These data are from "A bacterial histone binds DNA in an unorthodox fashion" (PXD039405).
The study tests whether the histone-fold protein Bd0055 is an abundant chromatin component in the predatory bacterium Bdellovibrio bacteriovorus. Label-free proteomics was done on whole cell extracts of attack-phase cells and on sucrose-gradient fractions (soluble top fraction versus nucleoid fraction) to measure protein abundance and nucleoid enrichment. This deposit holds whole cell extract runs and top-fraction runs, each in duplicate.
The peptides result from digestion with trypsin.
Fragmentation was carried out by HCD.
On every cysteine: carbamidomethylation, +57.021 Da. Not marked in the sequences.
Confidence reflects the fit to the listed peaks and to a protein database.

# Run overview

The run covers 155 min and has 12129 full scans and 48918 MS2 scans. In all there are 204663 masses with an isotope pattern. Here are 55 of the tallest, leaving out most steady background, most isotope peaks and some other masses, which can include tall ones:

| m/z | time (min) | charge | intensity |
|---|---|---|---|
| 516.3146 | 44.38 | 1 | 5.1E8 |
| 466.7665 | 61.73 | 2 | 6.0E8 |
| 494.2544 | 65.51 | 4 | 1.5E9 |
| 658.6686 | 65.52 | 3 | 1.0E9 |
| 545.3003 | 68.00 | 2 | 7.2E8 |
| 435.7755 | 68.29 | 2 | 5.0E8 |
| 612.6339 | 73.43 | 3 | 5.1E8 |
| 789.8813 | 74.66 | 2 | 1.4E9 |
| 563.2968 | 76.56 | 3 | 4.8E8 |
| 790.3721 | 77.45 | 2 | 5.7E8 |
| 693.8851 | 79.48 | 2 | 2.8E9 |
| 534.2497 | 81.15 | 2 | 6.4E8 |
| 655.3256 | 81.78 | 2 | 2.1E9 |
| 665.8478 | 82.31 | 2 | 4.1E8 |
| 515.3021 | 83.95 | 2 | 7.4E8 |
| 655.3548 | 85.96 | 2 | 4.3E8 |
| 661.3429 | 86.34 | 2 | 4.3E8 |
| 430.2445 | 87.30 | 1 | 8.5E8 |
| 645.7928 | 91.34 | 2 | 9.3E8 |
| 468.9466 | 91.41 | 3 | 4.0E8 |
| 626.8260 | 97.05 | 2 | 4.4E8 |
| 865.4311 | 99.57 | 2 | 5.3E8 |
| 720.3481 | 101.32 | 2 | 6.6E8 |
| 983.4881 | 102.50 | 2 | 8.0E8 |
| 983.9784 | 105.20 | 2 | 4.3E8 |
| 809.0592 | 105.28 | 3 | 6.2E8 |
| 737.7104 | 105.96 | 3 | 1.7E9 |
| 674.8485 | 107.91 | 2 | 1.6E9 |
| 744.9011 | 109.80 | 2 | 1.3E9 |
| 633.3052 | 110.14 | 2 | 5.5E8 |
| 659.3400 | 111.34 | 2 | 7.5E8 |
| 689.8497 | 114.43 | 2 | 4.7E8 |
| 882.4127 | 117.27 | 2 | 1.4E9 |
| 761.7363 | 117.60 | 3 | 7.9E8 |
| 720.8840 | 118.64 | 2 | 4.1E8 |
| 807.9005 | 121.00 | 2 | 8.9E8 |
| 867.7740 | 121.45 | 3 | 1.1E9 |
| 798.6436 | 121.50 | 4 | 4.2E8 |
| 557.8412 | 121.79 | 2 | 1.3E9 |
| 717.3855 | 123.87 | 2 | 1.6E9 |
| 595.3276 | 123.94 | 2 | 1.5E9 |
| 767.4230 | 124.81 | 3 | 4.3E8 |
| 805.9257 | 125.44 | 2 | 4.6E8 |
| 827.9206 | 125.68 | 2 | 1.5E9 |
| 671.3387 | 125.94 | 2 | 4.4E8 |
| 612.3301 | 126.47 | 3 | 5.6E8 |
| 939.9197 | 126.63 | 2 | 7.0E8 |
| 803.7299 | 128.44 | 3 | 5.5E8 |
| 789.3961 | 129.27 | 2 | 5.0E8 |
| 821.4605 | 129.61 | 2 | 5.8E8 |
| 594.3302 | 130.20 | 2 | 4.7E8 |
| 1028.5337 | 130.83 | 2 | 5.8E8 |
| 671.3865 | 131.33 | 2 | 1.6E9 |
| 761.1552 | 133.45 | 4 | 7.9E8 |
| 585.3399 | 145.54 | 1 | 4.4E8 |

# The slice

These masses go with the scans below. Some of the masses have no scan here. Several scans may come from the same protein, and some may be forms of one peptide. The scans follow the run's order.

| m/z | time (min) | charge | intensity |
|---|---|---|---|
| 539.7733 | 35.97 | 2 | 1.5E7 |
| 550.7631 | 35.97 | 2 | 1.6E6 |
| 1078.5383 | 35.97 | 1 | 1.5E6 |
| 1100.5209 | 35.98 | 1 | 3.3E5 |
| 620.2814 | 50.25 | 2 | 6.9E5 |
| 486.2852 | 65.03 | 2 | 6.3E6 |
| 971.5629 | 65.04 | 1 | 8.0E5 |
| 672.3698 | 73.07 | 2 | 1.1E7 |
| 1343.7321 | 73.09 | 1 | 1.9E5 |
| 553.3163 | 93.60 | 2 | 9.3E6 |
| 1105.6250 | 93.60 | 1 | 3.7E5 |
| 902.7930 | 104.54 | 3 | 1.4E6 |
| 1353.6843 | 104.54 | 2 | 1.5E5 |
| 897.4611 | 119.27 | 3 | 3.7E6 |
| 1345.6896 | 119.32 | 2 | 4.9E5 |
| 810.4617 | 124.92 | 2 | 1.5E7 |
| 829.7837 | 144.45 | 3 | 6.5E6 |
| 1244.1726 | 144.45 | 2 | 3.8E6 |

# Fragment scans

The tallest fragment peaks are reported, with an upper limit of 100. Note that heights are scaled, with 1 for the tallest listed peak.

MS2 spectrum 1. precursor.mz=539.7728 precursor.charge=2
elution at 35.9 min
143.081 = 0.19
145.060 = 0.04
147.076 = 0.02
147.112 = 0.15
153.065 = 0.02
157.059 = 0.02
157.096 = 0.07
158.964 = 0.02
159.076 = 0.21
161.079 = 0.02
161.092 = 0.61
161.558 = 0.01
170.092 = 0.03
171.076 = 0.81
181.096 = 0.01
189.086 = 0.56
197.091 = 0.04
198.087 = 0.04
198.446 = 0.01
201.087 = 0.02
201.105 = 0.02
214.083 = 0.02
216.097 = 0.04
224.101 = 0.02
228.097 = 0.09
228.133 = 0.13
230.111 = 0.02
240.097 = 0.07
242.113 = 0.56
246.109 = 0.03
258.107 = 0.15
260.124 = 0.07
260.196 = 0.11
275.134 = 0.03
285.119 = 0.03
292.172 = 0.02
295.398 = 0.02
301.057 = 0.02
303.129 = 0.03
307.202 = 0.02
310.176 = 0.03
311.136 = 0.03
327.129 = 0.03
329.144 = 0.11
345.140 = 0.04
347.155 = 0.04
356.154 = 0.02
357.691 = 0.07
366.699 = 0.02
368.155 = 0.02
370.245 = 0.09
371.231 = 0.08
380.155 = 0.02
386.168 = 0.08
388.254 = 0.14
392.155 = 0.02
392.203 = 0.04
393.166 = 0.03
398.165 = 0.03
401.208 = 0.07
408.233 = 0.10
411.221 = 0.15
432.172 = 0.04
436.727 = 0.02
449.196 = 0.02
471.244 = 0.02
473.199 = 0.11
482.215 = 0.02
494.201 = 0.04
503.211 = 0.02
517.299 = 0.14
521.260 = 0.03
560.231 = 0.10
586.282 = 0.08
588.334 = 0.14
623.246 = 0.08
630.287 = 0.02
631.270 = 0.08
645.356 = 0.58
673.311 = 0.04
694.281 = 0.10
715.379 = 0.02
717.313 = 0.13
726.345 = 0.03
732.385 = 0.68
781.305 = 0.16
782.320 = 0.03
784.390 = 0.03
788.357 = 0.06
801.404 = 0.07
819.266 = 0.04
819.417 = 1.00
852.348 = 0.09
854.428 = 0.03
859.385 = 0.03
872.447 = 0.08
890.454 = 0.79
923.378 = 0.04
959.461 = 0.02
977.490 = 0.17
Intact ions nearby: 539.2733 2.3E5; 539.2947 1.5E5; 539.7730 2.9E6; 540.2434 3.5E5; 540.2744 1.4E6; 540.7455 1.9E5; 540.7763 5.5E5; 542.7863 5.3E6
What it could be:
1) TSASSGAEQIK (prob. 0.99)
Source protein: Putative pilus assembly transmembrane protein (PilQ, Q6MRH2)
Peak assignments:
145.060	int(SG)
147.112	y1
159.076	int(SA)
161.092	a2
171.076	b2-H2O
189.086	b2
198.087	int(SGA-H2O)
201.087	int(AE)
216.097	int(SGA)
228.097	int(SAS-H2O)
230.111	int(EQ-CO)
240.097	int(EQ-H2O)
242.113	b3-H2O
246.109	int(SAS)
258.107	int(EQ)
260.124	b3
260.196	y2
303.129	int(ASSG)
329.144	b4-H2O
345.140	int(SGAE)
347.155	b4
357.691	y7-H2O²⁺
366.699	y7²⁺
370.245	y3-H2O
371.231	y3-NH3
386.168	int(GAEQ)
388.254	y3
401.208	y8-H2O²⁺
436.727	y9-H2O²⁺
473.199	b6-H2O
517.299	y4
588.334	y5
645.356	y6
732.385	y7
801.404	y8-H2O
819.417	y8
872.447	y9-H2O
890.454	y9
977.490	y10
Probable co-eluting peptide: GVAASAEGM[+15.9949]DR (2+, m/z 540.24): b2 157.096, b3 228.133, y4 494.201, b7 586.282, y5 623.246, y6 694.281, y8 852.348

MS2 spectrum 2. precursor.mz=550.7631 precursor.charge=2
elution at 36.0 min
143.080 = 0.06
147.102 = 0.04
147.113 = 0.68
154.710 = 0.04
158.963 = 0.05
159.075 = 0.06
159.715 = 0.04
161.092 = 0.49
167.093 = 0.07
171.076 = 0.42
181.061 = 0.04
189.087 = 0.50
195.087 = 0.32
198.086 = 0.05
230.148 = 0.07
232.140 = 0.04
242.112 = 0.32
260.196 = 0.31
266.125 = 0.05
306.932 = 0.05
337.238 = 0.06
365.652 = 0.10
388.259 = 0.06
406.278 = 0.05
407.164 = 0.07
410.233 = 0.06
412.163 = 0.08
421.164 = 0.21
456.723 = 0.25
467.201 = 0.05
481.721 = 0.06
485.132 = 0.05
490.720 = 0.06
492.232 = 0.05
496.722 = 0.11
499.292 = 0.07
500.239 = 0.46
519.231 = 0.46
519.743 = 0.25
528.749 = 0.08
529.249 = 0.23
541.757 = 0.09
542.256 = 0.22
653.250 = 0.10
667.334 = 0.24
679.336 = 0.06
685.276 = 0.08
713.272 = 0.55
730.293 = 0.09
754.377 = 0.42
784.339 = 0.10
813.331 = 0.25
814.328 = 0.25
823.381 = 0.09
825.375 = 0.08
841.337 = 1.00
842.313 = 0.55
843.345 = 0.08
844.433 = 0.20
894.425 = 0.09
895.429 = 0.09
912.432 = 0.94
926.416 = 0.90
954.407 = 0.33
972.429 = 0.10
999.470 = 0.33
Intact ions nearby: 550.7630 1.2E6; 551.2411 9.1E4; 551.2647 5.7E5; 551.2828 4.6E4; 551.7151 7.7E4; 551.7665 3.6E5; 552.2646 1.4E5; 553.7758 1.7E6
Against scan 1, the neutral mass is about 21.98 Da heavier. Shared peaks include that scan's b2, y1, y2 and y3. Moved by the same mass: that scan's y6 to 667.334, y7 to 754.377, y9 to 912.432, y10 to 999.470.
What it could be:
1) TSASSGAEQIK and a sodium ion in place of a proton (+21.982 Da), position not fixed by the fragments (prob. 0.90)
Source protein: Putative pilus assembly transmembrane protein (PilQ, Q6MRH2)
Peak assignments:
147.113	y1
159.075	int(SA)
161.092	a2
171.076	b2-H2O
189.087	b2
242.112	b3-H2O
260.196	y2
388.259	y3
456.723	y9²⁺
500.239	y10²⁺
541.757	p-H2O²⁺
542.256	p-NH3²⁺
667.334	y6
685.276	a8
713.272	b8
754.377	y7
813.331	a9
814.328	a9 isotope
823.381	y8-H2O
841.337	b9
894.425	y9-H2O
895.429	y9-NH3
912.432	y9
926.416	a10
954.407	b10
999.470	y10

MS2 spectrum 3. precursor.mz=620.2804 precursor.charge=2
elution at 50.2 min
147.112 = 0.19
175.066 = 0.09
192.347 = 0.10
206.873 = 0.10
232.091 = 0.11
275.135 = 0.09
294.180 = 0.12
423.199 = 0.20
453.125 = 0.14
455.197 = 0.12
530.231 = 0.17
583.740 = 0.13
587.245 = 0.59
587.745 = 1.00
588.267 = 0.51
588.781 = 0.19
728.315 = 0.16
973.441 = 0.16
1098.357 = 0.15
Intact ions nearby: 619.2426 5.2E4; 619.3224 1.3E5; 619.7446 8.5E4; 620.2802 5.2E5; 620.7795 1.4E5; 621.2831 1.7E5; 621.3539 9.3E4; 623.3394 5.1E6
What it could be:
1) SGSVHM[+15.9949]EMAFK (prob. 0.55)
2) SGSVHMEM[+15.9949]AFK (prob. 0.20)
The fragments leave the site open.
Source protein: Putative pilus assembly transmembrane protein (PilQ, Q6MRH2), if the peptide is right
Peak assignments (first sequence):
147.112	y1
232.091	b3
294.180	y2
423.199	y7-CH4SO²⁺
455.197	y7²⁺

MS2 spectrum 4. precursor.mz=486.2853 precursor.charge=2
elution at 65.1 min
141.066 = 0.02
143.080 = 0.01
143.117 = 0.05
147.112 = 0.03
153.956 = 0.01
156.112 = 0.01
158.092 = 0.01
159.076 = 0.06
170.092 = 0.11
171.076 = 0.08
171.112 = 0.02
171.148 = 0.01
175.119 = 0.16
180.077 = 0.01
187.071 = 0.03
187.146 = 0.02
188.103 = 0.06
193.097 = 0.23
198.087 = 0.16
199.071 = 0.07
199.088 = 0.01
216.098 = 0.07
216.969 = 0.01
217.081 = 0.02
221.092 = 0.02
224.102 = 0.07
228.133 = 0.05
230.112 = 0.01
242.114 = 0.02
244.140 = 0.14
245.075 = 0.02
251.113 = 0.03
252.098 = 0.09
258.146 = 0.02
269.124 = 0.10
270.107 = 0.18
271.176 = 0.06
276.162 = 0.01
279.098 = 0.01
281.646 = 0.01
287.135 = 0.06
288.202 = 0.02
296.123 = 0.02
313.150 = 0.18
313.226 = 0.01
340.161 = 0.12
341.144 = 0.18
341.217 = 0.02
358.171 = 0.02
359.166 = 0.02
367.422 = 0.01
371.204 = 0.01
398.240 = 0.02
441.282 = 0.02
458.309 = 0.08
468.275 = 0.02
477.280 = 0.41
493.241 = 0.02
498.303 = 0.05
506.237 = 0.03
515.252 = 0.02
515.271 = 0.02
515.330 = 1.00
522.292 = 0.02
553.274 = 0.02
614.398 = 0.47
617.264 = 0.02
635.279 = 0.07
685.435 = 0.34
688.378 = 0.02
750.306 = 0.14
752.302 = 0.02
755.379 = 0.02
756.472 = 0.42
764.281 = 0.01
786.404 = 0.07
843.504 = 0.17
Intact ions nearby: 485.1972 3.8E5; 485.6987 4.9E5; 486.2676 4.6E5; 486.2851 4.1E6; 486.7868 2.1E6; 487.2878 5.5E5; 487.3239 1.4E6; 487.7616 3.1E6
What it could be:
1) QSAAVGGLIR (prob. 0.99)
Source protein: Putative pilus assembly transmembrane protein (PilQ, Q6MRH2)
Peak assignments:
141.066	int(SA-H2O)
143.080	int(AA)
143.117	int(AV-CO)
158.092	y1-NH3
159.076	int(SA)
171.112	int(AV)
175.119	y1
188.103	a2
198.087	b2-H2O
199.071	b2-NH3
216.098	b2
228.133	int(AVG)
230.112	int(SAA)
269.124	b3-H2O
270.107	b3-NH3
271.176	y2-NH3
287.135	b3
288.202	y2
340.161	b4-H2O
341.144	b4-NH3
341.217	int(GGLI)
358.171	b4
441.282	y4-NH3
458.309	y4
477.280	p-H2O²⁺
498.303	y5-NH3
515.330	y5
553.274	b7-H2O
614.398	y6
685.435	y7
756.472	y8
843.504	y9

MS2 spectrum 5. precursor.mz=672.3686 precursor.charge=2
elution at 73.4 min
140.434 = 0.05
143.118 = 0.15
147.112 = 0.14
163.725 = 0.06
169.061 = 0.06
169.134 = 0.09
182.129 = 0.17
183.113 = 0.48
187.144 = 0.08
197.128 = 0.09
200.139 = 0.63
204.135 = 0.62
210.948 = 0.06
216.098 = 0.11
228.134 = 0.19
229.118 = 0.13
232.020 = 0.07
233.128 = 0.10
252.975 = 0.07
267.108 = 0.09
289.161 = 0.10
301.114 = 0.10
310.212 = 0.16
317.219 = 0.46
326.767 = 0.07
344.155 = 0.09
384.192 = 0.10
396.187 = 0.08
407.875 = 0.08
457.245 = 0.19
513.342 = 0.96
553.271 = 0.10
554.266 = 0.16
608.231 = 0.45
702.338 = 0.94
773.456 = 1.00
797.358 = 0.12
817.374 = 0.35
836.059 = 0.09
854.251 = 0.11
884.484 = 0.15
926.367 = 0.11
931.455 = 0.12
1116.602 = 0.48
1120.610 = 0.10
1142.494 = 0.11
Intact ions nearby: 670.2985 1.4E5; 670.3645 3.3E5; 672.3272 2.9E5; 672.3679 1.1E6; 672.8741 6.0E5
What it could be:
1) QVTNQPYPVIGK (prob. 0.99)
Source protein: Putative pilus assembly transmembrane protein (PilQ, Q6MRH2)
Peak assignments:
147.112	y1
169.134	int(PV-CO)
197.128	int(PV)
200.139	a2
204.135	y2
216.098	int(TN)
228.134	b2
310.212	int(PVI)
317.219	y3
344.155	int(TNQ)
457.245	int(PYPV)
513.342	y5
553.271	b5-H2O
554.266	b5-NH3
773.456	y7
884.484	y8-NH3
1116.602	y10

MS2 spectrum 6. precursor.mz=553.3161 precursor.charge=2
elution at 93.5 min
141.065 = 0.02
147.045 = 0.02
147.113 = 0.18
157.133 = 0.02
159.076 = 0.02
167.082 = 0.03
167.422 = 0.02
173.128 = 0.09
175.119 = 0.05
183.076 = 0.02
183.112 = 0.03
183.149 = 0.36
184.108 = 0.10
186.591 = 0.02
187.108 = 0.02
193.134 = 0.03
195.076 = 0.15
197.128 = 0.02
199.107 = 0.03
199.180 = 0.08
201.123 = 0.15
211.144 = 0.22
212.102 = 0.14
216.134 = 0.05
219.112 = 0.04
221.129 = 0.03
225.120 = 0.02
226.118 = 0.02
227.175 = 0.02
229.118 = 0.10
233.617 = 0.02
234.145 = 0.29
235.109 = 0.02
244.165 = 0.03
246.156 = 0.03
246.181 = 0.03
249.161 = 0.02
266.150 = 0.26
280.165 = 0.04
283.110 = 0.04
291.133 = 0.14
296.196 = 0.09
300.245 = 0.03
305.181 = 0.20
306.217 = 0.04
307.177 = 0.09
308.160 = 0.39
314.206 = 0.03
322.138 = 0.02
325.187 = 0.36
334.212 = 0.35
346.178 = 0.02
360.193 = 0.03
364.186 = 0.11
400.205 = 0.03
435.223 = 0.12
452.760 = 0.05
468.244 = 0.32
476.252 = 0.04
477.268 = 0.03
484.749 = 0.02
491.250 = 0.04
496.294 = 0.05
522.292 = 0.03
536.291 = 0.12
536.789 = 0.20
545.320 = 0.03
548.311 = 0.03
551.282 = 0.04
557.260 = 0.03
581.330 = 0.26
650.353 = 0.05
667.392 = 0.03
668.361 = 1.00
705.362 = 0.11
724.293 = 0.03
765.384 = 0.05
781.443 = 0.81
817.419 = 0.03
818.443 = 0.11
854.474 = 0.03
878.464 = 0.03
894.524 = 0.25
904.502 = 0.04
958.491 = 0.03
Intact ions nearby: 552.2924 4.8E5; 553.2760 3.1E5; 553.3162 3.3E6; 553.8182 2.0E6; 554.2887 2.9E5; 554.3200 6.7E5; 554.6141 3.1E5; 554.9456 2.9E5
What it could be:
1) NPIISLYASK (prob. 0.99)
Source protein: Putative pilus assembly transmembrane protein (PilQ, Q6MRH2)
Peak assignments:
141.065	int(AS-H2O)
147.113	y1
159.076	int(AS)
173.128	int(IS-CO)
183.112	int(IS-H2O)
183.149	int(PI-CO)
184.108	a2
195.076	b2-NH3
199.180	int(II-CO)
201.123	int(IS)
211.144	int(PI)
212.102	b2
216.134	y2-H2O
227.175	int(II)
234.145	y2
235.109	int(YA)
296.196	int(IIS-H2O)
305.181	y3
307.177	b3-H2O
308.160	b3-NH3
314.206	int(IIS)
322.138	int(YAS)
325.187	b3
346.178	int(SLY-H2O)
364.186	int(SLY)
435.223	int(SLYA)
468.244	y4
477.268	int(ISLY)
496.294	y9²⁺
581.330	y5
650.353	y6-H2O
668.361	y6
781.443	y7
854.474	b8-H2O
894.524	y8

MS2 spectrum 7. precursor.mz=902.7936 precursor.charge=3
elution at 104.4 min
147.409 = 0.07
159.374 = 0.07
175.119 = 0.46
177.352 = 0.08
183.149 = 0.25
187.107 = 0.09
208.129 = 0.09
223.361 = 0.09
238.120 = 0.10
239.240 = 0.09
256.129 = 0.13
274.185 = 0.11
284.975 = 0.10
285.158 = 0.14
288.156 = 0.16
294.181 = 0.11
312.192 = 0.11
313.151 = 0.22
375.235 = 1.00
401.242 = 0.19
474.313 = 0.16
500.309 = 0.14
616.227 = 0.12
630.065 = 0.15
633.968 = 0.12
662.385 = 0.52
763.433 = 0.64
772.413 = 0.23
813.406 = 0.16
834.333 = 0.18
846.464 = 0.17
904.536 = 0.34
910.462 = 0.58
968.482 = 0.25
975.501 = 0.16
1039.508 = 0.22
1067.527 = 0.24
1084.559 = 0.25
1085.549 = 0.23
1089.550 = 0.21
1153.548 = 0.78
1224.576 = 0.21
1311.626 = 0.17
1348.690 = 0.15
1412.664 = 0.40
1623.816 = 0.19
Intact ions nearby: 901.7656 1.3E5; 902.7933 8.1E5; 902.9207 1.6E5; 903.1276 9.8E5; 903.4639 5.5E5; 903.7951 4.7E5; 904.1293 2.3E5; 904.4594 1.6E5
What it could be:
1) VSSLLGNTPSGAPITSANEM[+15.9949]TSTVTVR (prob. 0.99)
Source protein: Putative pilus assembly transmembrane protein (PilQ, Q6MRH2)
Peak assignments:
175.119	y1
187.107	b2
256.129	b3-H2O
274.185	y2
288.156	int(SSL)
294.181	int(PIT-H2O)
312.192	int(PIT)
313.151	int(NTP)
375.235	y3
500.309	b5
662.385	y6
763.433	y7
772.413	b8
846.464	y8-CH4SO
910.462	y8
975.501	y9-CH4SO
1039.508	y9
1067.527	b12-NH3
1084.559	b12
1089.550	y10-CH4SO
1153.548	y10
1224.576	y11
1311.626	y12
1412.664	y13

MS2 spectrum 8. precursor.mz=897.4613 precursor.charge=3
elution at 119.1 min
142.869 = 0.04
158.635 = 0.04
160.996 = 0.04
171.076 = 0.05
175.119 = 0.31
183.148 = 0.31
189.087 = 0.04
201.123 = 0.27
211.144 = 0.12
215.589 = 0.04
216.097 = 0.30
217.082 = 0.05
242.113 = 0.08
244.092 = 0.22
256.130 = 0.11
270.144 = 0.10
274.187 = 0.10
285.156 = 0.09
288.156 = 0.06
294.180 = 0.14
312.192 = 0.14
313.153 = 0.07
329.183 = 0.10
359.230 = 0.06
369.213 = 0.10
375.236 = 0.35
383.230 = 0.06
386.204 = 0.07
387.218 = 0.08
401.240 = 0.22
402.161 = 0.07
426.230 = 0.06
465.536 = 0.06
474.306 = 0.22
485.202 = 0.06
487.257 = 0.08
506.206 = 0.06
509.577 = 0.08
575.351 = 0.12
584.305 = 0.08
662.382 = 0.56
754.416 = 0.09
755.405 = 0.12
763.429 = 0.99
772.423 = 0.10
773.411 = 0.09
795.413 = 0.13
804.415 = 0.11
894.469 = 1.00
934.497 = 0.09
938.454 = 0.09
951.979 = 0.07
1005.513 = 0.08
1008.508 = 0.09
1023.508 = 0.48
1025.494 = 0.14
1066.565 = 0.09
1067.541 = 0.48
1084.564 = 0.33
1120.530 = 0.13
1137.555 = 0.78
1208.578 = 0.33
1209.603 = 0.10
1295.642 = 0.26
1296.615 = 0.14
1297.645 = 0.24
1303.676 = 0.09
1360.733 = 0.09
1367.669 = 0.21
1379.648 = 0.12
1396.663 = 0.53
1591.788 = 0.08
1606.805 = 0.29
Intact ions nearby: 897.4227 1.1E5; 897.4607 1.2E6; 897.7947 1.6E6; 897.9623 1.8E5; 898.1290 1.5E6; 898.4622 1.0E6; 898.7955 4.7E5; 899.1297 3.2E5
Relative to scan 7, this peptide measures about 16.00 Da lighter. The peaks in common include scan 7's b8, b12, y1, y2, y3, y6 and y7. Shifted by that mass: scan 7's y8 to 894.469, y9 to 1023.508, y10 to 1137.555, y11 to 1208.578, y12 to 1295.642.
What it could be:
1) VSSLLGNTPSGAPITSANEMTSTVTVR (prob. 0.99)
Source protein: Putative pilus assembly transmembrane protein (PilQ, Q6MRH2)
Peak assignments:
171.076	int(TS-H2O)
175.119	y1
183.148	int(PI-CO)
189.087	int(TS)
201.123	int(SL)
211.144	int(PI)
216.097	int(NT)
242.113	int(PSG)
244.092	int(NE)
256.130	b3-H2O
270.144	int(SSL-H2O)
274.187	y2
285.156	int(LGN)
288.156	int(SSL)
294.180	int(PIT-H2O)
312.192	int(PIT)
313.153	int(NTP)
359.230	a4
369.213	b4-H2O
375.236	y3
383.230	int(APIT)
386.204	int(LGNT)
387.218	b4
401.240	int(SSLL)
402.161	int(SANE)
474.306	y4
575.351	y5
584.305	int(PITSAN)
662.382	y6
754.416	b8-H2O
755.405	b8-NH3
763.429	y7
772.423	b8
894.469	y8
1005.513	y9-H2O
1023.508	y9
1066.565	b12-H2O
1067.541	y21²⁺
1084.564	b12
1120.530	y10-NH3
1137.555	y10
1208.578	y11
1295.642	y12
1379.648	y13-NH3
1396.663	y13
1606.805	y15

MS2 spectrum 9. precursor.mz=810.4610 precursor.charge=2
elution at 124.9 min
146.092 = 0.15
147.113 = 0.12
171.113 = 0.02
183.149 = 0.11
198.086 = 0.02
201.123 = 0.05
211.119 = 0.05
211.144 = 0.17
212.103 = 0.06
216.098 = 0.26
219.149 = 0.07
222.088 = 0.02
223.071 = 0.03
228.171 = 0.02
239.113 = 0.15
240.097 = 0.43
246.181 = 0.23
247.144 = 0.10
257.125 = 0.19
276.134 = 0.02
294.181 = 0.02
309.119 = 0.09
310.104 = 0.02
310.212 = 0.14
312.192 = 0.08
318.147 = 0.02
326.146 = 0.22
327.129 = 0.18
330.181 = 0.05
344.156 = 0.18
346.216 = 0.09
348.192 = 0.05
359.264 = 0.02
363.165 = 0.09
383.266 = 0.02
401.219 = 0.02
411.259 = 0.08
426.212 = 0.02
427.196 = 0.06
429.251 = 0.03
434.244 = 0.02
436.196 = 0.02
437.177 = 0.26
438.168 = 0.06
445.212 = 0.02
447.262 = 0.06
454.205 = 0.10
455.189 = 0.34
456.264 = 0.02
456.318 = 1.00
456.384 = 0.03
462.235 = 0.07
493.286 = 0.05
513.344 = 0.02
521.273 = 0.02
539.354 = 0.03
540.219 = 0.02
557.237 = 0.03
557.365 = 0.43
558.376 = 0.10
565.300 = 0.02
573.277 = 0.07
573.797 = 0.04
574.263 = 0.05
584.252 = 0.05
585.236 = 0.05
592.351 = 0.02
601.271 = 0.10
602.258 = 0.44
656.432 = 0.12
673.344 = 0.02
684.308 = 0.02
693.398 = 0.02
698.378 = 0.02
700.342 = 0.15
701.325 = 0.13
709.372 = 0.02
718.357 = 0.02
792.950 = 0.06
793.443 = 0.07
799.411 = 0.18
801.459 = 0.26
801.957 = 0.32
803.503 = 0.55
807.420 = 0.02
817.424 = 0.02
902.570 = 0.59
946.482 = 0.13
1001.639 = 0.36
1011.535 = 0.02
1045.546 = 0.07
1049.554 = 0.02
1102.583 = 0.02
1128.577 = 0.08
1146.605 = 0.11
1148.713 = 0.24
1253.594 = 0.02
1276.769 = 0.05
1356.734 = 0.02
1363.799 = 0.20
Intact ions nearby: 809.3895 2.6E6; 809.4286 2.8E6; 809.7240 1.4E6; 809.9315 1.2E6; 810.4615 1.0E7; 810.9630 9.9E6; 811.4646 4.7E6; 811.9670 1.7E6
What it could be:
1) QQSQFVVFVTPIVK (prob. 0.99)
Source protein: Putative pilus assembly transmembrane protein (PilQ, Q6MRH2)
Peak assignments:
147.113	y1
183.149	int(PI-CO)
198.086	int(QS-H2O)
201.123	int(VT)
211.144	int(PI)
216.098	int(QS)
219.149	int(FV-CO)
228.171	y2-H2O
239.113	b2-H2O
240.097	b2-NH3
246.181	y2
247.144	int(FV)
257.125	b2
276.134	int(QF)
294.181	int(TPI-H2O)
310.212	int(PIV)
312.192	int(TPI)
326.146	b3-H2O
327.129	b3-NH3
330.181	int(FVT-H2O)
344.156	b3
348.192	int(FVT)
359.264	y3
363.165	int(SQF)
411.259	int(VTPI)
447.262	int(VFVT)
454.205	b4-H2O
455.189	b4-NH3
456.318	y4
462.235	int(SQFV)
539.354	y5-H2O
557.365	y5
601.271	b5-H2O
602.258	b5-NH3
656.432	y6
700.342	b6-H2O
701.325	b6-NH3
718.357	b6
799.411	b7-H2O
801.459	p-H2O²⁺
801.957	p-H2O²⁺ isotope
803.503	y7
817.424	b7
902.570	y8
946.482	b8-H2O
1001.639	y9
1045.546	b9-H2O
1148.713	y10
1276.769	y11
1356.734	b12-H2O
1363.799	y12

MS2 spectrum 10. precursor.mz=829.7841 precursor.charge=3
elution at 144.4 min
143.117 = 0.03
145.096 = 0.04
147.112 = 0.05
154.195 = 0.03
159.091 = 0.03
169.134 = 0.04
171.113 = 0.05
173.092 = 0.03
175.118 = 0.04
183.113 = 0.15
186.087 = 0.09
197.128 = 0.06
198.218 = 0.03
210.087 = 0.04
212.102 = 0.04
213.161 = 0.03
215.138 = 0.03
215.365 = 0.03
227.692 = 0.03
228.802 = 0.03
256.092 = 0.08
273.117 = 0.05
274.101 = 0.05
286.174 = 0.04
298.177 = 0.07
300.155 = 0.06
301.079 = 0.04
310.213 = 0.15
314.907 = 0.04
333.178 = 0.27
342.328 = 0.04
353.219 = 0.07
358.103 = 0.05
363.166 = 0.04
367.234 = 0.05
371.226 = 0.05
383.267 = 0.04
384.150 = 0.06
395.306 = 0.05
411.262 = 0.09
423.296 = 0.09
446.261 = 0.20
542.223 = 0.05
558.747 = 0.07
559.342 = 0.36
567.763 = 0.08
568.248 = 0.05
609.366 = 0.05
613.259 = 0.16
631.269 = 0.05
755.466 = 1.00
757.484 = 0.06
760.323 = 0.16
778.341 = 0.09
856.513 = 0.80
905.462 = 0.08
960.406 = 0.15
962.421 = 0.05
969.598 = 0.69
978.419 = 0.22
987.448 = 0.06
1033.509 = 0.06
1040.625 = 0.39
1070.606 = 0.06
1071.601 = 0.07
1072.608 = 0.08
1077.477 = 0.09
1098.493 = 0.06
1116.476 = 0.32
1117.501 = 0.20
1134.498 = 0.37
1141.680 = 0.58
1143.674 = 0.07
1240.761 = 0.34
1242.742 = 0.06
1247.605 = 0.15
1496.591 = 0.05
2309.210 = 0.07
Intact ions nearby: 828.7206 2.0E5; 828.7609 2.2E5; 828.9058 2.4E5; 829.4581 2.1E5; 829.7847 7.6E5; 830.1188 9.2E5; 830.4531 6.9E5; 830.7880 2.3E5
What it could be:
1) DGTQGTAFAEVGIVTAITPVLLGEK (prob. 0.99)
Source protein: Putative pilus assembly transmembrane protein (PilQ, Q6MRH2)
Peak assignments:
143.117	int(GI-CO)
145.096	int(TA-CO)
147.112	y1
169.134	int(PV-CO)
171.113	int(GI)
173.092	int(TA)
186.087	int(QG)
197.128	int(PV)
213.161	int(IV)
215.138	int(IT)
256.092	b3-H2O
274.101	b3
286.174	int(TAI)
298.177	int(TPV)
300.155	int(AEV)
310.213	int(PVL)
333.178	y3
371.226	int(GIVT)
383.267	int(VLLG)
384.150	b4-H2O
411.262	int(ITPV)
423.296	int(PVLL)
446.261	y4
542.223	b6-H2O
559.342	y5
613.259	b7-H2O
631.269	b7
755.466	y7
760.323	b8-H2O
778.341	b8
856.513	y8
960.406	b10-H2O
969.598	y9
978.419	b10
1040.625	y10
1077.477	b11
1116.476	b12-H2O
1117.501	b12-NH3
1134.498	b12
1141.680	y11
1240.761	y12
1247.605	b13

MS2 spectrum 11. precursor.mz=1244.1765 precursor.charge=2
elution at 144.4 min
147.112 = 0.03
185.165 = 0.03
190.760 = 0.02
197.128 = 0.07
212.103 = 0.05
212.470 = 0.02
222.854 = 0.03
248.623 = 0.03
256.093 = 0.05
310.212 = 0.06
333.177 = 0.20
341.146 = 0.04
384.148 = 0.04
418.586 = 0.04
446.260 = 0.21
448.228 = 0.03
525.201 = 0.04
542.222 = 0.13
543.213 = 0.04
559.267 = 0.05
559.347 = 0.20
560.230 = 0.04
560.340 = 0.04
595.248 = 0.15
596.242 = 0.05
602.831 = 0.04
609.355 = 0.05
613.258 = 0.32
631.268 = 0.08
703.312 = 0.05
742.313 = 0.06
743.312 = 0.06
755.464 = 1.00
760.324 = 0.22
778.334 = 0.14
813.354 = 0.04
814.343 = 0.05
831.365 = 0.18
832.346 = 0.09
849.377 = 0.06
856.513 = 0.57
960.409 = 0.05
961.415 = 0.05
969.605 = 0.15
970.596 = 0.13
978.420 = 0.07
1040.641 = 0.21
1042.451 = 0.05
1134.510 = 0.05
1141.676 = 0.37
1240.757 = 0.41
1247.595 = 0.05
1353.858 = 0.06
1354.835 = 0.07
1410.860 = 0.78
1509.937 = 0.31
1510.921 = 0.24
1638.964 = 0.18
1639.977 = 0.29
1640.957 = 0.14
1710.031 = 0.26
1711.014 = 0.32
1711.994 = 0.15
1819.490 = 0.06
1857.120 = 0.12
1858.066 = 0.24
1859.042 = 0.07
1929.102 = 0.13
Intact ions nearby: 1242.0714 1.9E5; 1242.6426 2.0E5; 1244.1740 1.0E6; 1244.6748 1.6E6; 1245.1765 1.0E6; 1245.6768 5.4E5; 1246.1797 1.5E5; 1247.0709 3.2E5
Same neutral mass as scan 10, in a different charge state and at about the same time. Shared peaks include that scan's y4, y5, y7, y8, y9, y10, y11 and y12.
What it could be:
1) DGTQGTAFAEVGIVTAITPVLLGEK (prob. 0.99)
Source protein: Putative pilus assembly transmembrane protein (PilQ, Q6MRH2)
Peak assignments:
147.112	y1
197.128	int(PV)
256.093	b3-H2O
310.212	int(PVL)
333.177	y3
384.148	b4-H2O
446.260	y4
542.222	b6-H2O
543.213	b6-NH3
559.347	y5
560.230	b6
613.258	b7-H2O
631.268	b7
755.464	y7
760.324	b8-H2O
778.334	b8
831.365	b9-H2O
832.346	b9-NH3
849.377	b9
856.513	y8
960.409	b10-H2O
961.415	b10-H2O isotope
969.605	y9
978.420	b10
1040.641	y10
1134.510	b12
1141.676	y11
1240.757	y12
1247.595	b13
1353.858	y13
1410.860	y14
1509.937	y15
1638.964	y16
1639.977	y16 isotope
1710.031	y17

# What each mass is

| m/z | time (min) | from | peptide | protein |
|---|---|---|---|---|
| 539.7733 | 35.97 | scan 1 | TSASSGAEQIK | PilQ |
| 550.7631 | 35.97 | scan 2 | TSASSGAEQIK, carrying a sodium ion in place of a proton (+21.982 Da) at an undetermined site | PilQ |
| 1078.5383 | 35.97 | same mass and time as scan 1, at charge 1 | TSASSGAEQIK | PilQ |
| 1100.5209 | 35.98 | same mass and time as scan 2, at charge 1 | TSASSGAEQIK, carrying a sodium ion in place of a proton (+21.982 Da) at an undetermined site | PilQ |
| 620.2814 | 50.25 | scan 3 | SGSVHM[+15.9949]EMAFK (uncertain) | PilQ, if the peptide is right |
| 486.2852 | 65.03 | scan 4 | QSAAVGGLIR | PilQ |
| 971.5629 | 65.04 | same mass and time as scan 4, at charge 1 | QSAAVGGLIR | PilQ |
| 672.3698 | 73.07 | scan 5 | QVTNQPYPVIGK | PilQ |
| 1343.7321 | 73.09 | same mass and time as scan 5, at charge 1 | QVTNQPYPVIGK | PilQ |
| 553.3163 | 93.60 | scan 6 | NPIISLYASK | PilQ |
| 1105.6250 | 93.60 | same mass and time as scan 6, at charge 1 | NPIISLYASK | PilQ |
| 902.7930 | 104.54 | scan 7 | VSSLLGNTPSGAPITSANEM[+15.9949]TSTVTVR | PilQ |
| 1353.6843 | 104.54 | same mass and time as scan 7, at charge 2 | VSSLLGNTPSGAPITSANEM[+15.9949]TSTVTVR | PilQ |
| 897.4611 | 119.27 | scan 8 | VSSLLGNTPSGAPITSANEMTSTVTVR | PilQ |
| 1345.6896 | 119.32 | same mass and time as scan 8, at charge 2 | VSSLLGNTPSGAPITSANEMTSTVTVR | PilQ |
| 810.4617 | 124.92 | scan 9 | QQSQFVVFVTPIVK | PilQ |
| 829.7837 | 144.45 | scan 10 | DGTQGTAFAEVGIVTAITPVLLGEK | PilQ |
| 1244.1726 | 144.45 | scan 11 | DGTQGTAFAEVGIVTAITPVLLGEK | PilQ |

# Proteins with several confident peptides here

- Scans 1, 2, 4, 5, 6, 7, 8, 9, 10 and 11: 7 peptides of Putative pilus assembly transmembrane protein (PilQ, Q6MRH2). These scans cover residues 363-399, 411-437, 440-449, 464-473 and 478-502 of its 509 residues. Scan 3 may belong here too.